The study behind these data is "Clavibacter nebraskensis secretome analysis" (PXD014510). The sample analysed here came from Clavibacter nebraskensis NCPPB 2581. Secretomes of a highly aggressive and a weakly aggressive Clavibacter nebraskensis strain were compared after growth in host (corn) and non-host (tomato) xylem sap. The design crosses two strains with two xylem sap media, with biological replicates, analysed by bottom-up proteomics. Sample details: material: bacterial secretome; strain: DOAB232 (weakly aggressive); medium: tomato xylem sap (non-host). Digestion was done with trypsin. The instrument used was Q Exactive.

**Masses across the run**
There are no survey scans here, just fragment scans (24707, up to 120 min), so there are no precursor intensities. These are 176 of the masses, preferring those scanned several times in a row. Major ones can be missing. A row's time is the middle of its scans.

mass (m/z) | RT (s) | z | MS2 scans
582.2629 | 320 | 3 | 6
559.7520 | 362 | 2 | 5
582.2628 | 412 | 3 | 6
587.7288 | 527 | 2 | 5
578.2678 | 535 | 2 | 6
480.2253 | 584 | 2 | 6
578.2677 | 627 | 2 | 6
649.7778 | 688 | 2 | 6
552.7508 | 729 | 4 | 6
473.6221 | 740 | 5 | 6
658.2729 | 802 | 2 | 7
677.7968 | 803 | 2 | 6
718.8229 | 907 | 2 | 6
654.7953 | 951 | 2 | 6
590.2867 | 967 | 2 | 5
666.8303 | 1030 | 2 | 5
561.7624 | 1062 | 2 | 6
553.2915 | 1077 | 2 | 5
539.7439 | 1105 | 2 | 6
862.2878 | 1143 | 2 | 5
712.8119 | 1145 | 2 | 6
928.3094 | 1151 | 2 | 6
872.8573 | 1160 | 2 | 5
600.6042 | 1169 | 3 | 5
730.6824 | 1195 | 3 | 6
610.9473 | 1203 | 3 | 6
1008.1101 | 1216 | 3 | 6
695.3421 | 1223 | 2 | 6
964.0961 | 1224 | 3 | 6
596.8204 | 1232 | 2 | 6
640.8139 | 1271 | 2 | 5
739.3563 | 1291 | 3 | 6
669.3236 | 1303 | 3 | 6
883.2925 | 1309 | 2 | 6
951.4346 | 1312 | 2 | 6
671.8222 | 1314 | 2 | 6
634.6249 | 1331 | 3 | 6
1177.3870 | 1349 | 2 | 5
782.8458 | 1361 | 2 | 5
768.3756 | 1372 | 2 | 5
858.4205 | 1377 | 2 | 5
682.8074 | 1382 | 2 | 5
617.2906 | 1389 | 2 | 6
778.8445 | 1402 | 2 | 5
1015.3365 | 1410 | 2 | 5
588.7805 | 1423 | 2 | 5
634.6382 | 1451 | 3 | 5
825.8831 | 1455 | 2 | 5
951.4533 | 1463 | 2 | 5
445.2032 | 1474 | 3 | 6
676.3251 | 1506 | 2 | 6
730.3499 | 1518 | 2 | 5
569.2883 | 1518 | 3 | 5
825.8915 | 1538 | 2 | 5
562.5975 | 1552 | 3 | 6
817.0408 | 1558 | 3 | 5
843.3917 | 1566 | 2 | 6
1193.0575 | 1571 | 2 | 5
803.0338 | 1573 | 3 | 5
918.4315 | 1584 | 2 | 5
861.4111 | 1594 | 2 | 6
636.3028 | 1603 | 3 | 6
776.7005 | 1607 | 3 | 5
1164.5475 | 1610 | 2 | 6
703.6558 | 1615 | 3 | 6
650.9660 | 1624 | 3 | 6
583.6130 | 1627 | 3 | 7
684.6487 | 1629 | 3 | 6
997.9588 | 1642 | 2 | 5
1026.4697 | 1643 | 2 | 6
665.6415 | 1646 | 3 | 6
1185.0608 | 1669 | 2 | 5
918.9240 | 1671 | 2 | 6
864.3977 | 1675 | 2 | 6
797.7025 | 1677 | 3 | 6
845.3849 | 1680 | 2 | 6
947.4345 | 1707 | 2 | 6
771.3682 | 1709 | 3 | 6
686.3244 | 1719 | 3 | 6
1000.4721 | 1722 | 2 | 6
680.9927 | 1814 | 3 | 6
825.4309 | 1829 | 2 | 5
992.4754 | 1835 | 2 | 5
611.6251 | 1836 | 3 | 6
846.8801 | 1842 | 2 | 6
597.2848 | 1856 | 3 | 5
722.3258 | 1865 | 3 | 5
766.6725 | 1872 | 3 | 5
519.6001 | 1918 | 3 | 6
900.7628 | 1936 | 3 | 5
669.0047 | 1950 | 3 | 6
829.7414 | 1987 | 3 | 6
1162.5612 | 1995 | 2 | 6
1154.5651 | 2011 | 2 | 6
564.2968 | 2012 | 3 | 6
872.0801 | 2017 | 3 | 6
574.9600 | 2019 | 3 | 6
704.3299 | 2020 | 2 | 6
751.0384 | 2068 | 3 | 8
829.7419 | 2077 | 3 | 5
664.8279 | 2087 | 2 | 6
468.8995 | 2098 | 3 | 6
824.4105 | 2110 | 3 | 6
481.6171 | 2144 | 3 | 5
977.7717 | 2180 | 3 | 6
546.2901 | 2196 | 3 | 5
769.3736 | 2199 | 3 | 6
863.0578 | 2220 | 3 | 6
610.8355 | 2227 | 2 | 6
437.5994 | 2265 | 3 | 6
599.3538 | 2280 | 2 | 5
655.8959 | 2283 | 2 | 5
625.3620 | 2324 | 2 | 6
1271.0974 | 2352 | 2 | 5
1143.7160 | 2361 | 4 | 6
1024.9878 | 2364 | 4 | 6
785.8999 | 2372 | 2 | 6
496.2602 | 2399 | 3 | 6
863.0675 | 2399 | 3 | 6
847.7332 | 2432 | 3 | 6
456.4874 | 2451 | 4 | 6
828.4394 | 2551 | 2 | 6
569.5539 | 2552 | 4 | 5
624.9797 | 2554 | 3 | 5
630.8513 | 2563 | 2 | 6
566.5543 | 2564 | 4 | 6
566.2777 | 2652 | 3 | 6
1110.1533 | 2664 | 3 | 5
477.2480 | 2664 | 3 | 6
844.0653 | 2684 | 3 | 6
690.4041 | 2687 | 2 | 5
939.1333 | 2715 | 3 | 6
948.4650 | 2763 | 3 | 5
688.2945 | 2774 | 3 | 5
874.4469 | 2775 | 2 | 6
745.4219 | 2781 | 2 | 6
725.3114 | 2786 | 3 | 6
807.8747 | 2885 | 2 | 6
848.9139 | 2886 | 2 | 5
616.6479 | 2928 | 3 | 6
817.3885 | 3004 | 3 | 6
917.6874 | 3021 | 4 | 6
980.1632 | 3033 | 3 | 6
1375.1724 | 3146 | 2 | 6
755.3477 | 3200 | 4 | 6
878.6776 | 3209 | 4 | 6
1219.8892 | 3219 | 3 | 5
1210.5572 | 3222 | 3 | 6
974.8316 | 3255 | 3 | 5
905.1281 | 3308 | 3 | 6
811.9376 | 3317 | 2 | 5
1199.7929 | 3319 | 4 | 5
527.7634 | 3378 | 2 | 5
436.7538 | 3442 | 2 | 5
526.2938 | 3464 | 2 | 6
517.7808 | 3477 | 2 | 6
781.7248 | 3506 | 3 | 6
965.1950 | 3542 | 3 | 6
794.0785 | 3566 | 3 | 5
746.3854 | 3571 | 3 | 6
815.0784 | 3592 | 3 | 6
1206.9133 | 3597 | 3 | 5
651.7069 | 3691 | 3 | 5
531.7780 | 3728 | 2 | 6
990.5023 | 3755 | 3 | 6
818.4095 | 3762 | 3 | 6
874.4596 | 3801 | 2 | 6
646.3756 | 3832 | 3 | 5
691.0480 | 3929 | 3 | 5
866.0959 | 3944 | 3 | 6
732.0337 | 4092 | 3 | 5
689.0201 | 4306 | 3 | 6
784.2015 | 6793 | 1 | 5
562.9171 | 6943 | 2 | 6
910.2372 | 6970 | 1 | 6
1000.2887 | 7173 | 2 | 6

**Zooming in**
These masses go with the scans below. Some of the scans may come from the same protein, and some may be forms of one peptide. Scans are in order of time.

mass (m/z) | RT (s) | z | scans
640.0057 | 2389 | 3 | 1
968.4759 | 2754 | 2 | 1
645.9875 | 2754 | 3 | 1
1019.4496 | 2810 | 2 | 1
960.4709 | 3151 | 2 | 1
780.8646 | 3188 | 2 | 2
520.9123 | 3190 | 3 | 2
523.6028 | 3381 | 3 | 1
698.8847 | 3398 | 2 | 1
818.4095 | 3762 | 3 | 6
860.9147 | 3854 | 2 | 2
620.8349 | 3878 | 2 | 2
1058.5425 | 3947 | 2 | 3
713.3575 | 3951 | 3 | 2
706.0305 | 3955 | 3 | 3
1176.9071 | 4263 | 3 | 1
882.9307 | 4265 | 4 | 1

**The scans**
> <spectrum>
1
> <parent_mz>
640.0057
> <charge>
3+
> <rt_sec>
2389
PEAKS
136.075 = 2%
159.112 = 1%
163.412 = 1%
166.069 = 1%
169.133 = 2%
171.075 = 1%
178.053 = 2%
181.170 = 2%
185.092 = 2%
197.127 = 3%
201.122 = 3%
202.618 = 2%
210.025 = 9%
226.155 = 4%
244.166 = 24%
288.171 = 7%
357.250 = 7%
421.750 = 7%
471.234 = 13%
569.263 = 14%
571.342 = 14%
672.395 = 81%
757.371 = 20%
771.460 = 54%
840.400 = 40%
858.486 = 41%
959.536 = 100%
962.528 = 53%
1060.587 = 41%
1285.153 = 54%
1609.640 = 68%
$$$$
First choice: VPTESATATTTSVTVDLPK
Assignment confidence: 0.99
Also possible: none in contention
Protein: Conserved secreted protein (CMN_00577, A0AAI8ZGL0)
Labelled peaks: 244.17 = y2; 357.25 = y3; 571.34 = y5; 672.40 = y6; 771.46 = y7; 858.49 = y8; 959.54 = y9; 1060.59 = y10; 197.13 = b2; 757.37 = b8; 226.16 = y2-H2O; 840.40 = b9-H2O; 169.13 = a2; 201.12 = int. VT

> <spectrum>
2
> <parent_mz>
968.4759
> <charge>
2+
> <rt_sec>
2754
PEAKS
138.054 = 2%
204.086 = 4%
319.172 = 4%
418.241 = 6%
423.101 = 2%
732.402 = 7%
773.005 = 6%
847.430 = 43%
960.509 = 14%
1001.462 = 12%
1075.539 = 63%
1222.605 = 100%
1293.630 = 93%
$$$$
First choice: TIGAGDQAFDIDTNVVSGR
Assignment confidence: 0.90
Also possible: none in contention
Protein: Conserved secreted protein (CMN_00309, A0AAI8ZFZ3)
Labelled peaks: 319.17 = y3; 418.24 = y4; 732.40 = y7; 847.43 = y8; 960.51 = y9; 1075.54 = y10; 1222.61 = y11; 1293.63 = y12

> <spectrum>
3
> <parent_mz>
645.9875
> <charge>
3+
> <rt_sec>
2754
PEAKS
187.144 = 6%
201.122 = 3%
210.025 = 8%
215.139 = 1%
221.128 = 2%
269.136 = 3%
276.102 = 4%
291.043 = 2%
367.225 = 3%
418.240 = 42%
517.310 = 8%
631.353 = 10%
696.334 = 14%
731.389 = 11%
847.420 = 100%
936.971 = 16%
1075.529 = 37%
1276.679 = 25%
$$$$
Same neutral mass as scan 2, in a different charge state and at about the same time. Shared peaks include that scan's y4, y8 and y10.
First choice: TIGAGDQAFDIDTNVVSGR
Assignment confidence: 0.90
Also possible: none in contention
Protein: Conserved secreted protein (CMN_00309, A0AAI8ZFZ3)
Labelled peaks: 418.24 = y4; 517.31 = y5; 631.35 = y6; 847.42 = y8; 1075.53 = y10; 215.14 = b2; 696.33 = b8-H2O; 187.14 = a2

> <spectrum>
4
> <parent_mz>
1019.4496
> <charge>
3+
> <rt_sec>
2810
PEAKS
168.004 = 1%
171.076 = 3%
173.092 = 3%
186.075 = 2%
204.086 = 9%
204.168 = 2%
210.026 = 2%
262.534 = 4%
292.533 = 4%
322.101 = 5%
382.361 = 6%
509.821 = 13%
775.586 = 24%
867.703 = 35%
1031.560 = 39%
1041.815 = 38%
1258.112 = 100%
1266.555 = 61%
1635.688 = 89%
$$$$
First choice: no reliable match

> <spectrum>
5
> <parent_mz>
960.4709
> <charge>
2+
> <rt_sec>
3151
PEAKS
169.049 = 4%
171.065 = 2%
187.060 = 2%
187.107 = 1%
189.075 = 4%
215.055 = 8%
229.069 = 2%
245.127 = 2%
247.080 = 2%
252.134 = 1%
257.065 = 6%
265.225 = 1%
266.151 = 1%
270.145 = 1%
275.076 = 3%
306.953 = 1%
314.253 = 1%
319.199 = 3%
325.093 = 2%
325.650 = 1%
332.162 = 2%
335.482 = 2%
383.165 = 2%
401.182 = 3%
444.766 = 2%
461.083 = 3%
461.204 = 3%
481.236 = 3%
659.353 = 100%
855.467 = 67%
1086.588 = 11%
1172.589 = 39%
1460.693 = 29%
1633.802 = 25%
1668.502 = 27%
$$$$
First choice: DTPFSSLSTEPVPGWTAK
Assignment confidence: 0.90
Also possible: none in contention
Protein: Conserved secreted protein (CMN_00577, A0AAI8ZGL0)
Labelled peaks: 319.20 = y3; 659.35 = y6; 855.47 = y8; 1172.59 = y11; 461.20 = b4; 245.13 = int. PF; 332.16 = int. PFS

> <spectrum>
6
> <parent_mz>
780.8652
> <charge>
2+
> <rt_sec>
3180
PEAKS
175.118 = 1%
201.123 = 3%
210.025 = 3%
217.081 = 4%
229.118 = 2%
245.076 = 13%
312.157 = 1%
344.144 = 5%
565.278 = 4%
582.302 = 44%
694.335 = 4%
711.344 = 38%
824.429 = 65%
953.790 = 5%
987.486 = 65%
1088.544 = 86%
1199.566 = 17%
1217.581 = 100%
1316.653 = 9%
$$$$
First choice: DEVETYIEPYFR
Assignment confidence: 0.99
Also possible: none in contention
Protein: Conserved secreted protein (CMN_00309, A0AAI8ZFZ3)
Labelled peaks: 175.12 = y1; 582.30 = y4; 711.34 = y5; 824.43 = y6; 987.49 = y7; 1088.54 = y8; 1217.58 = y9; 1316.65 = y10; 245.08 = b2; 344.14 = b3; 565.28 = y4-NH3; 1199.57 = y9-H2O; 217.08 = a2; 201.12 = int. EV-CO; 229.12 = int. EV

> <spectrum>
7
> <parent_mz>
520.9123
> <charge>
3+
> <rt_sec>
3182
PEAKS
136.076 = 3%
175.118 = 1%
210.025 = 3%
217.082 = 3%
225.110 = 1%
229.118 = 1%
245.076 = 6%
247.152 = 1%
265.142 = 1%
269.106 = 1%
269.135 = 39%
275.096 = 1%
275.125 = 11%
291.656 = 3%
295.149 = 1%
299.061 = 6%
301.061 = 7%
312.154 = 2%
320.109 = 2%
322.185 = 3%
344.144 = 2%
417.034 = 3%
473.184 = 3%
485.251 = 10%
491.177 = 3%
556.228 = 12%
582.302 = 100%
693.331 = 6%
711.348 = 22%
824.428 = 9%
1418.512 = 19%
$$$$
The same neutral mass as scan 6, in a different charge state and at about the same time. Recurring here: that scan's b2, b3, y1, y4, y5 and y6.
First choice: DEVETYIEPYFR
Assignment confidence: 0.99
Also possible: none in contention
Protein: Conserved secreted protein (CMN_00309, A0AAI8ZFZ3)
Labelled peaks: 175.12 = y1; 322.19 = y2; 485.25 = y3; 582.30 = y4; 291.66 = y4++; 711.35 = y5; 824.43 = y6; 245.08 = b2; 344.14 = b3; 473.18 = b4; 693.33 = y5-H2O; 556.23 = b5-H2O; 217.08 = a2; 229.12 = int. EV; 136.08 = imm(Y)

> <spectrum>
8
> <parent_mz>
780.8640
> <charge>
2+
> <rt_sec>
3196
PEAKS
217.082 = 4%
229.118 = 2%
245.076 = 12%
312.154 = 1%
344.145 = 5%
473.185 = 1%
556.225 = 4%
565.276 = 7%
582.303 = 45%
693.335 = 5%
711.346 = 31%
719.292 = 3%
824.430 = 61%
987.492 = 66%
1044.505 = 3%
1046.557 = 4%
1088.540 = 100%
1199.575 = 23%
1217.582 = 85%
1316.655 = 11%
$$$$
The same neutral mass as scan 7, in a different charge state and at about the same time. The peaks in common include scan 7's b2, b3, b4, y4, y5 and y6.
First choice: DEVETYIEPYFR
Assignment confidence: 0.99
Also possible: none in contention
Protein: Conserved secreted protein (CMN_00309, A0AAI8ZFZ3)
Labelled peaks: 582.30 = y4; 711.35 = y5; 824.43 = y6; 987.49 = y7; 1088.54 = y8; 1217.58 = y9; 1316.66 = y10; 245.08 = b2; 344.15 = b3; 473.19 = b4; 565.28 = y4-NH3; 693.34 = y5-H2O; 1199.58 = y9-H2O; 556.23 = b5-H2O; 719.29 = b6-H2O; 217.08 = a2; 229.12 = int. EV

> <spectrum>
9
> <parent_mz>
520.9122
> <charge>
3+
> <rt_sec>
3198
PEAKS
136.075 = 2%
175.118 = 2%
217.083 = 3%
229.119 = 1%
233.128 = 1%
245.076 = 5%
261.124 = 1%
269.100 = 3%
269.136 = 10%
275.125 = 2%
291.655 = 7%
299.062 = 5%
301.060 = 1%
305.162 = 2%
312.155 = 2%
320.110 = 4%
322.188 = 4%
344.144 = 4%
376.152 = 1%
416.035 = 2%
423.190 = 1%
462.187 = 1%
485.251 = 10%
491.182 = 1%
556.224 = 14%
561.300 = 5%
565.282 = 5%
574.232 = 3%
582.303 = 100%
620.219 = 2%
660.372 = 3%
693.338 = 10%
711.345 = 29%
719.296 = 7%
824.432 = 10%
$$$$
Same precursor as scan 7 and at about the same time. Recurring here: that scan's b3, y1, y2, y3, y4, y4++, y5 and y6.
First choice: DEVETYIEPYFR
Assignment confidence: 0.99
Also possible: none in contention
Protein: Conserved secreted protein (CMN_00309, A0AAI8ZFZ3)
Labelled peaks: 175.12 = y1; 322.19 = y2; 485.25 = y3; 582.30 = y4; 291.66 = y4++; 711.35 = y5; 824.43 = y6; 245.08 = b2; 344.14 = b3; 574.23 = b5; 305.16 = y2-NH3; 565.28 = y4-NH3; 693.34 = y5-H2O; 556.22 = b5-H2O; 217.08 = a2; 229.12 = int. EV; 233.13 = int. PY-CO; 261.12 = int. PY; 136.08 = imm(Y)

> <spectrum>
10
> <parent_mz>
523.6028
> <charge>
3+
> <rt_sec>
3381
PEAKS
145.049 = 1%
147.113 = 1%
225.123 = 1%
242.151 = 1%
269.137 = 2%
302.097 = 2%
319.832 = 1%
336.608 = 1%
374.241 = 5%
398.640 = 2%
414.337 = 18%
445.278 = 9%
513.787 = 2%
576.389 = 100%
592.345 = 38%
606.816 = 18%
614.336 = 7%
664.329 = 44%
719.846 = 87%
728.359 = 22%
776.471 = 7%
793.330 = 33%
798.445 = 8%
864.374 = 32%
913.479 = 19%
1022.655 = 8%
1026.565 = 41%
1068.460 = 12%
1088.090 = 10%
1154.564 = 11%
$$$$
First choice: IQDGELDAIFAGGLK, carrying a sodium ion in place of a proton (+21.982 Da) at an undetermined site
Assignment confidence: 0.90
Also possible: none in contention
Protein: Conserved secreted protein (CMN_00309, A0AAI8ZFZ3)
Labelled peaks: 147.11 = y1; 374.24 = y4; 445.28 = y5; 592.35 = y6; 776.47 = y8; 913.48 = y9; 1026.57 = y10; 513.79 = y10++; 606.82 = y12++; 664.33 = y13++; 728.36 = y14++; 242.15 = b2; 793.33 = b7; 864.37 = b8; 719.85 = y14-NH3++; 225.12 = b2-NH3; 302.10 = int. DGE

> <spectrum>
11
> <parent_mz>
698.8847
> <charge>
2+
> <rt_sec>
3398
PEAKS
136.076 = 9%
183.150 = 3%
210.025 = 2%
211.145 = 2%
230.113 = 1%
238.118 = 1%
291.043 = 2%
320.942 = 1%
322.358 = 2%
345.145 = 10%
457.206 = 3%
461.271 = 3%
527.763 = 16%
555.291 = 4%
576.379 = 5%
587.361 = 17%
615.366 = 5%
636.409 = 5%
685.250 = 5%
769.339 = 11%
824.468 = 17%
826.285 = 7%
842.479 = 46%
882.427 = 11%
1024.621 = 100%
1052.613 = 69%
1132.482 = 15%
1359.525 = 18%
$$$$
First choice: RLGFLPGTPIYY
Assignment confidence: 0.75
Also possible: none in contention
Protein: Conserved secreted protein (CMN_00309, A0AAI8ZFZ3), if the peptide is right
Labelled peaks: 345.15 = y2; 587.36 = b5; 842.48 = b8; 1052.61 = b10; 824.47 = b8-H2O; 461.27 = b9-H2O++; 1024.62 = a10; 136.08 = imm(Y)

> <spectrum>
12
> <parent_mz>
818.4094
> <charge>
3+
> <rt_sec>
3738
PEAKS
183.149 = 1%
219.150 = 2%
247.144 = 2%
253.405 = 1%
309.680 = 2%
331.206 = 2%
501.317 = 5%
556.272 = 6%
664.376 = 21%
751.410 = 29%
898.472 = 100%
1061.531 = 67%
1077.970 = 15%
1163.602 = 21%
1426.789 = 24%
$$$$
First choice: VFPIFQEGGTNTTYFSYGLGVR
Assignment confidence: 0.90
Also possible: none in contention
Protein: Conserved secreted protein (CMN_00309, A0AAI8ZFZ3)
Labelled peaks: 331.21 = y3; 501.32 = y5; 664.38 = y6; 751.41 = y7; 898.47 = y8; 1061.53 = y9; 247.14 = b2; 219.15 = a2

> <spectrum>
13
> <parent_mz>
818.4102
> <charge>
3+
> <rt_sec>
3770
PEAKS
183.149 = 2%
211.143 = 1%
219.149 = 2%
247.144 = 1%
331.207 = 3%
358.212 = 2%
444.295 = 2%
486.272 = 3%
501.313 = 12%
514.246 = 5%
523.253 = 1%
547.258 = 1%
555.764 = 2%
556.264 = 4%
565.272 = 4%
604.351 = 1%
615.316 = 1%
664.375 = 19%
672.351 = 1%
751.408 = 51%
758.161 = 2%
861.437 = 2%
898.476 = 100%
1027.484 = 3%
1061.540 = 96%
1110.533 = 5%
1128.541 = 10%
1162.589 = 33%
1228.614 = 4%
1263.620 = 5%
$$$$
The same precursor as scan 12. Recurring here: scan 12's b2, y3, y5, y6, y7, y8 and y9.
First choice: VFPIFQEGGTNTTYFSYGLGVR
Assignment confidence: 0.99
Also possible: none in contention
Protein: Conserved secreted protein (CMN_00309, A0AAI8ZFZ3)
Labelled peaks: 331.21 = y3; 444.30 = y4; 501.31 = y5; 664.38 = y6; 751.41 = y7; 898.48 = y8; 1061.54 = y9; 1162.59 = y10; 1263.62 = y11; 247.14 = b2; 604.35 = b5; 861.44 = b7; 219.15 = a2; 183.15 = int. PI-CO; 211.14 = int. PI; 358.21 = int. FPI; 486.27 = int. PIFQ; 615.32 = int. PIFQE

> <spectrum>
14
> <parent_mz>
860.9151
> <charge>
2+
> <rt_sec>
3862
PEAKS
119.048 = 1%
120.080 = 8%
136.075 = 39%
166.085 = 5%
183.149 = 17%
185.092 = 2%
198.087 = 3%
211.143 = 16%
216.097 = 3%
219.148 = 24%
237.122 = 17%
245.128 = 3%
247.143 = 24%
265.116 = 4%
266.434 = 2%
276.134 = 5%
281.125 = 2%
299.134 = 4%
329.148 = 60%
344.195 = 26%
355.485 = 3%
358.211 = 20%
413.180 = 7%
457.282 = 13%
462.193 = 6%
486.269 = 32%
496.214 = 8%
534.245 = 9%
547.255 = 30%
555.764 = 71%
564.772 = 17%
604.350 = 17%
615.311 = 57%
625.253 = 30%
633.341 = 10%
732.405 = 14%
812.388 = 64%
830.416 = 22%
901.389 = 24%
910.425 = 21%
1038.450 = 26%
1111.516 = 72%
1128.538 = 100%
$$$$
Relative to scan 12, the neutral mass is about 732.39 Da lighter. The peaks in common include that scan's b2. Moved by the same mass: scan 12's y8 to 166.09 (y1 here), y9 to 329.15 (y2 here).
First choice: VFPIFQEGGTNTTYF
Assignment confidence: 0.99
Also possible: none in contention
Protein: Conserved secreted protein (CMN_00309, A0AAI8ZFZ3)
Labelled peaks: 166.09 = y1; 329.15 = y2; 247.14 = b2; 344.20 = b3; 457.28 = b4; 604.35 = b5; 732.41 = b6; 219.15 = a2; 198.09 = int. GGT-H2O; 216.10 = int. GGT; 358.21 = int. FPI; 486.27 = int. PIFQ; 615.31 = int. PIFQE; 120.08 = imm(F); 136.08 = imm(Y)

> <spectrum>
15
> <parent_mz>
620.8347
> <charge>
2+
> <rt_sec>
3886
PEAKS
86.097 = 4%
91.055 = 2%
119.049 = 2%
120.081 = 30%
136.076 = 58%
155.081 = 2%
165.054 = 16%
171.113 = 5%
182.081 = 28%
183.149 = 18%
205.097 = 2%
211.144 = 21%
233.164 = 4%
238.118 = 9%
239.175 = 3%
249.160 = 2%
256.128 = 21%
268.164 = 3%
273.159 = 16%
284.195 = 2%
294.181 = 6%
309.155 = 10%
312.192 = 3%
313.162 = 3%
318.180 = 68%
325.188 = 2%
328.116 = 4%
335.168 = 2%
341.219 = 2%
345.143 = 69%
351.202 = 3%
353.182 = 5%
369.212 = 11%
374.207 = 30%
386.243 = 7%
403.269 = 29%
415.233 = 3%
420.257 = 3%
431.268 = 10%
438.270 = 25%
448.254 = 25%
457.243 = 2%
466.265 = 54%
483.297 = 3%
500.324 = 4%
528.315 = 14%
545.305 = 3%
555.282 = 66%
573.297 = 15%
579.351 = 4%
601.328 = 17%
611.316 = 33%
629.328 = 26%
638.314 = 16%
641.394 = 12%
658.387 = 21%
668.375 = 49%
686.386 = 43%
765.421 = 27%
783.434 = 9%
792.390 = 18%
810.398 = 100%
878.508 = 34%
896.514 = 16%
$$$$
First choice: LGFLPGTPIYY
Assignment confidence: 0.99
Also possible: none in contention
Protein: Conserved secreted protein (CMN_00309, A0AAI8ZFZ3)
Labelled peaks: 182.08 = y1; 345.14 = y2; 555.28 = y4; 810.40 = y7; 171.11 = b2; 318.18 = b3; 431.27 = b4; 528.32 = b5; 686.39 = b7; 783.43 = b8; 896.51 = b9; 638.31 = y5-H2O; 792.39 = y7-H2O; 668.38 = b7-H2O; 765.42 = b8-H2O; 878.51 = b9-H2O; 403.27 = a4; 500.32 = a5; 658.39 = a7; 155.08 = int. PG; 183.15 = int. LP-CO; 205.10 = int. GF; 211.14 = int. LP; 238.12 = int. PGT-H2O; 256.13 = int. PGT; 268.16 = int. LPG; 294.18 = int. TPI-H2O; 312.19 = int. TPI; 353.18 = int. PGTP; 369.21 = int. LPGT; 374.21 = int. PIY; 415.23 = int. GFLP; 466.27 = int. PGTPI; 629.33 = int. PGTPIY; 86.10 = imm(L/I); 120.08 = imm(F); 136.08 = imm(Y)

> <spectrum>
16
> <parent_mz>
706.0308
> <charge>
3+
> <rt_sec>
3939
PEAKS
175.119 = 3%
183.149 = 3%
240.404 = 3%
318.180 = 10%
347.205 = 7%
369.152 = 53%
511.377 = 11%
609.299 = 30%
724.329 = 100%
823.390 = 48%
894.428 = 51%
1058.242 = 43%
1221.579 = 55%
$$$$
First choice: LGFLPGTPIYYAVDFDATR
Assignment confidence: 0.90
Also possible: none in contention
Protein: Conserved secreted protein (CMN_00309, A0AAI8ZFZ3)
Labelled peaks: 175.12 = y1; 347.21 = y3; 609.30 = y5; 724.33 = y6; 823.39 = y7; 894.43 = y8; 318.18 = b3

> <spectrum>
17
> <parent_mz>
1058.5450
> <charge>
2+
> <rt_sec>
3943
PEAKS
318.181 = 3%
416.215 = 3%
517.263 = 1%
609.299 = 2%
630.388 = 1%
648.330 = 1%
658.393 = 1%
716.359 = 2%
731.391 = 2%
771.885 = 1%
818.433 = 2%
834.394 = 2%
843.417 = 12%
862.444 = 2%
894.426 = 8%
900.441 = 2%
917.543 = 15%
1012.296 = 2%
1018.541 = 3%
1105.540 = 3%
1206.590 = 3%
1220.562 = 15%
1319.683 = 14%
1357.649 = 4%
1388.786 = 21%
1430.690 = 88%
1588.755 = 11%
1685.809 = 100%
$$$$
The same neutral mass as scan 16, in a different charge state and at about the same time. Recurring here: that scan's b3, y5 and y8.
First choice: LGFLPGTPIYYAVDFDATR
Assignment confidence: 0.90
Also possible: none in contention
Protein: Conserved secreted protein (CMN_00309, A0AAI8ZFZ3)
Labelled peaks: 609.30 = y5; 894.43 = y8; 1220.56 = y10; 1430.69 = y12; 1588.76 = y14; 1685.81 = y15; 843.42 = y15++; 318.18 = b3; 834.39 = y15-H2O++
Probable second peptide in the scan: NYDGDVQSDTVAQGFGSLGLMTSVLTTPDGK [z=3] - 416.22 = y4; 517.26 = y5; 731.39 = y7; 1018.54 = y10; 1319.68 = y13

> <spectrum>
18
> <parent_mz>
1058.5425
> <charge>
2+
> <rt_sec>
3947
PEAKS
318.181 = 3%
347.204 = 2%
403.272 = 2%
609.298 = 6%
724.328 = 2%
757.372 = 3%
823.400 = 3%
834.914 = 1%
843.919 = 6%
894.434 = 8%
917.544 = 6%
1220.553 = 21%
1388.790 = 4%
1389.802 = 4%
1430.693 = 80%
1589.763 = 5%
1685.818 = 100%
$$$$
Same neutral mass as scan 16, at another charge and at about the same time. Recurring here: scan 16's b3, y3, y5, y6, y7 and y8.
First choice: LGFLPGTPIYYAVDFDATR
Assignment confidence: 0.99
Also possible: none in contention
Protein: Conserved secreted protein (CMN_00309, A0AAI8ZFZ3)
Labelled peaks: 347.20 = y3; 609.30 = y5; 724.33 = y6; 823.40 = y7; 894.43 = y8; 1220.55 = y10; 1430.69 = y12; 1685.82 = y15; 318.18 = b3; 757.37 = y13-H2O++

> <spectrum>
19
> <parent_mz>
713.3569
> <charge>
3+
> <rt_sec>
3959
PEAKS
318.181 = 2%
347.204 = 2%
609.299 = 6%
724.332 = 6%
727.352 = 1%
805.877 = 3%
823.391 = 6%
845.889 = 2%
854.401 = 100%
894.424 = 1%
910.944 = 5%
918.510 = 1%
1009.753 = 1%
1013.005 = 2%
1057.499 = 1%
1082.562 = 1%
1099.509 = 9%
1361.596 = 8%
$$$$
First choice: no confident match

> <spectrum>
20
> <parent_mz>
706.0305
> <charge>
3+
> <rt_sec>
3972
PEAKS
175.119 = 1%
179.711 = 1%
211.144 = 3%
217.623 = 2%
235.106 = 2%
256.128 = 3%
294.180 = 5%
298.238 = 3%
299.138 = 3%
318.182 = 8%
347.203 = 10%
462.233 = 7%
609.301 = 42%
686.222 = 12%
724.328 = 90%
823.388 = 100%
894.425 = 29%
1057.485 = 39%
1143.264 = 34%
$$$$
Same neutral mass as scan 18, in a different charge state and at about the same time. Recurring here: that scan's b3, y3, y5, y6, y7 and y8.
First choice: LGFLPGTPIYYAVDFDATR
Assignment confidence: 0.99
Also possible: none in contention
Protein: Conserved secreted protein (CMN_00309, A0AAI8ZFZ3)
Labelled peaks: 175.12 = y1; 347.20 = y3; 462.23 = y4; 609.30 = y5; 724.33 = y6; 823.39 = y7; 894.43 = y8; 1057.49 = y9; 318.18 = b3; 211.14 = int. LP; 235.11 = int. YA; 256.13 = int. PGT

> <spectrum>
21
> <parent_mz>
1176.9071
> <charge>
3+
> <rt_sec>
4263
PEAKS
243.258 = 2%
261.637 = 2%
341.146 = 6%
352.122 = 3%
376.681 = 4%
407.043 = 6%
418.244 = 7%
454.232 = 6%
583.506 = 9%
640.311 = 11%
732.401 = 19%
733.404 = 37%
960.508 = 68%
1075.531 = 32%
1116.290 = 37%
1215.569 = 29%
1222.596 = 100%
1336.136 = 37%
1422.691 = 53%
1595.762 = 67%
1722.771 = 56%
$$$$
Compared with scan 2, this peptide measures about 1592.76 Da heavier. The peaks in common include scan 2's y4, y7, y9, y10 and y11.
First choice: IPENWAFDQILEHTIGAGDQAFDIDTNVVSGR
Assignment confidence: 0.90
Also possible: none in contention
Protein: Conserved secreted protein (CMN_00309, A0AAI8ZFZ3)
Labelled peaks: 418.24 = y4; 732.40 = y7; 960.51 = y9; 1075.53 = y10; 1222.60 = y11; 1336.14 = y25++; 454.23 = b4; 640.31 = b5; 341.15 = int. PEN

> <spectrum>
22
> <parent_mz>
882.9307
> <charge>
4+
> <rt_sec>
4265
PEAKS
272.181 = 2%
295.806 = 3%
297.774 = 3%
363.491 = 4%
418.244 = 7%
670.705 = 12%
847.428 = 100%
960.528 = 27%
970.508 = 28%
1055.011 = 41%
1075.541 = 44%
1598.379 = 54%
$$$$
Same neutral mass as scan 21, at another charge and at about the same time. Shared peaks include scan 21's y4, y9 and y10.
First choice: IPENWAFDQILEHTIGAGDQAFDIDTNVVSGR
Assignment confidence: 0.60
Also possible: none in contention
Protein: Conserved secreted protein (CMN_00309, A0AAI8ZFZ3), if the peptide is right
Labelled peaks: 418.24 = y4; 847.43 = y8; 960.53 = y9; 1075.54 = y10

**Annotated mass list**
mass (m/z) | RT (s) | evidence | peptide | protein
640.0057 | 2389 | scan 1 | VPTESATATTTSVTVDLPK | Conserved secreted protein (A0AAI8ZGL0)
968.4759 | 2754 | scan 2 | TIGAGDQAFDIDTNVVSGR | Conserved secreted protein (A0AAI8ZFZ3)
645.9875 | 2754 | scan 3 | TIGAGDQAFDIDTNVVSGR | Conserved secreted protein (A0AAI8ZFZ3)
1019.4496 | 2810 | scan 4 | unlabelled | -
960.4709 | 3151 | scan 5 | DTPFSSLSTEPVPGWTAK | Conserved secreted protein (A0AAI8ZGL0)
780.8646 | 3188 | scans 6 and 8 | DEVETYIEPYFR | Conserved secreted protein (A0AAI8ZFZ3)
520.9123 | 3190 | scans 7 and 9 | DEVETYIEPYFR | Conserved secreted protein (A0AAI8ZFZ3)
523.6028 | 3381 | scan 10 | IQDGELDAIFAGGLK with a sodium ion in place of a proton (+21.982 Da); the site is not settled | Conserved secreted protein (A0AAI8ZFZ3)
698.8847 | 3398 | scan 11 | RLGFLPGTPIYY (uncertain) | Conserved secreted protein (A0AAI8ZFZ3), if the peptide is right
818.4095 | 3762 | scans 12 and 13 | VFPIFQEGGTNTTYFSYGLGVR | Conserved secreted protein (A0AAI8ZFZ3)
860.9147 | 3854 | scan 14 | VFPIFQEGGTNTTYF | Conserved secreted protein (A0AAI8ZFZ3)
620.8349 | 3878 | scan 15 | LGFLPGTPIYY | Conserved secreted protein (A0AAI8ZFZ3)
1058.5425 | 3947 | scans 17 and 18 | LGFLPGTPIYYAVDFDATR | Conserved secreted protein (A0AAI8ZFZ3)
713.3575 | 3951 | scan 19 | unlabelled | -
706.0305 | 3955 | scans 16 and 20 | LGFLPGTPIYYAVDFDATR | Conserved secreted protein (A0AAI8ZFZ3)
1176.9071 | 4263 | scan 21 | IPENWAFDQILEHTIGAGDQAFDIDTNVVSGR | Conserved secreted protein (A0AAI8ZFZ3)
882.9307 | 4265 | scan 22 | IPENWAFDQILEHTIGAGDQAFDIDTNVVSGR (uncertain) | Conserved secreted protein (A0AAI8ZFZ3), if the peptide is right

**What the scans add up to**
- Scans 1 and 5: 2 peptides of Conserved secreted protein (CMN_00577, A0AAI8ZGL0). These scans cover residues 57-93 of its 254 residues.
- Scans 2, 3, 6, 7, 8, 9, 10, 12, 13, 14, 15, 16, 17, 18, 20 and 21: 8 peptides of Conserved secreted protein (CMN_00309, A0AAI8ZFZ3). These scans cover residues 241-277, 289-319 and 372-403 of its 414 residues. Scans 11 and 22 may belong here too.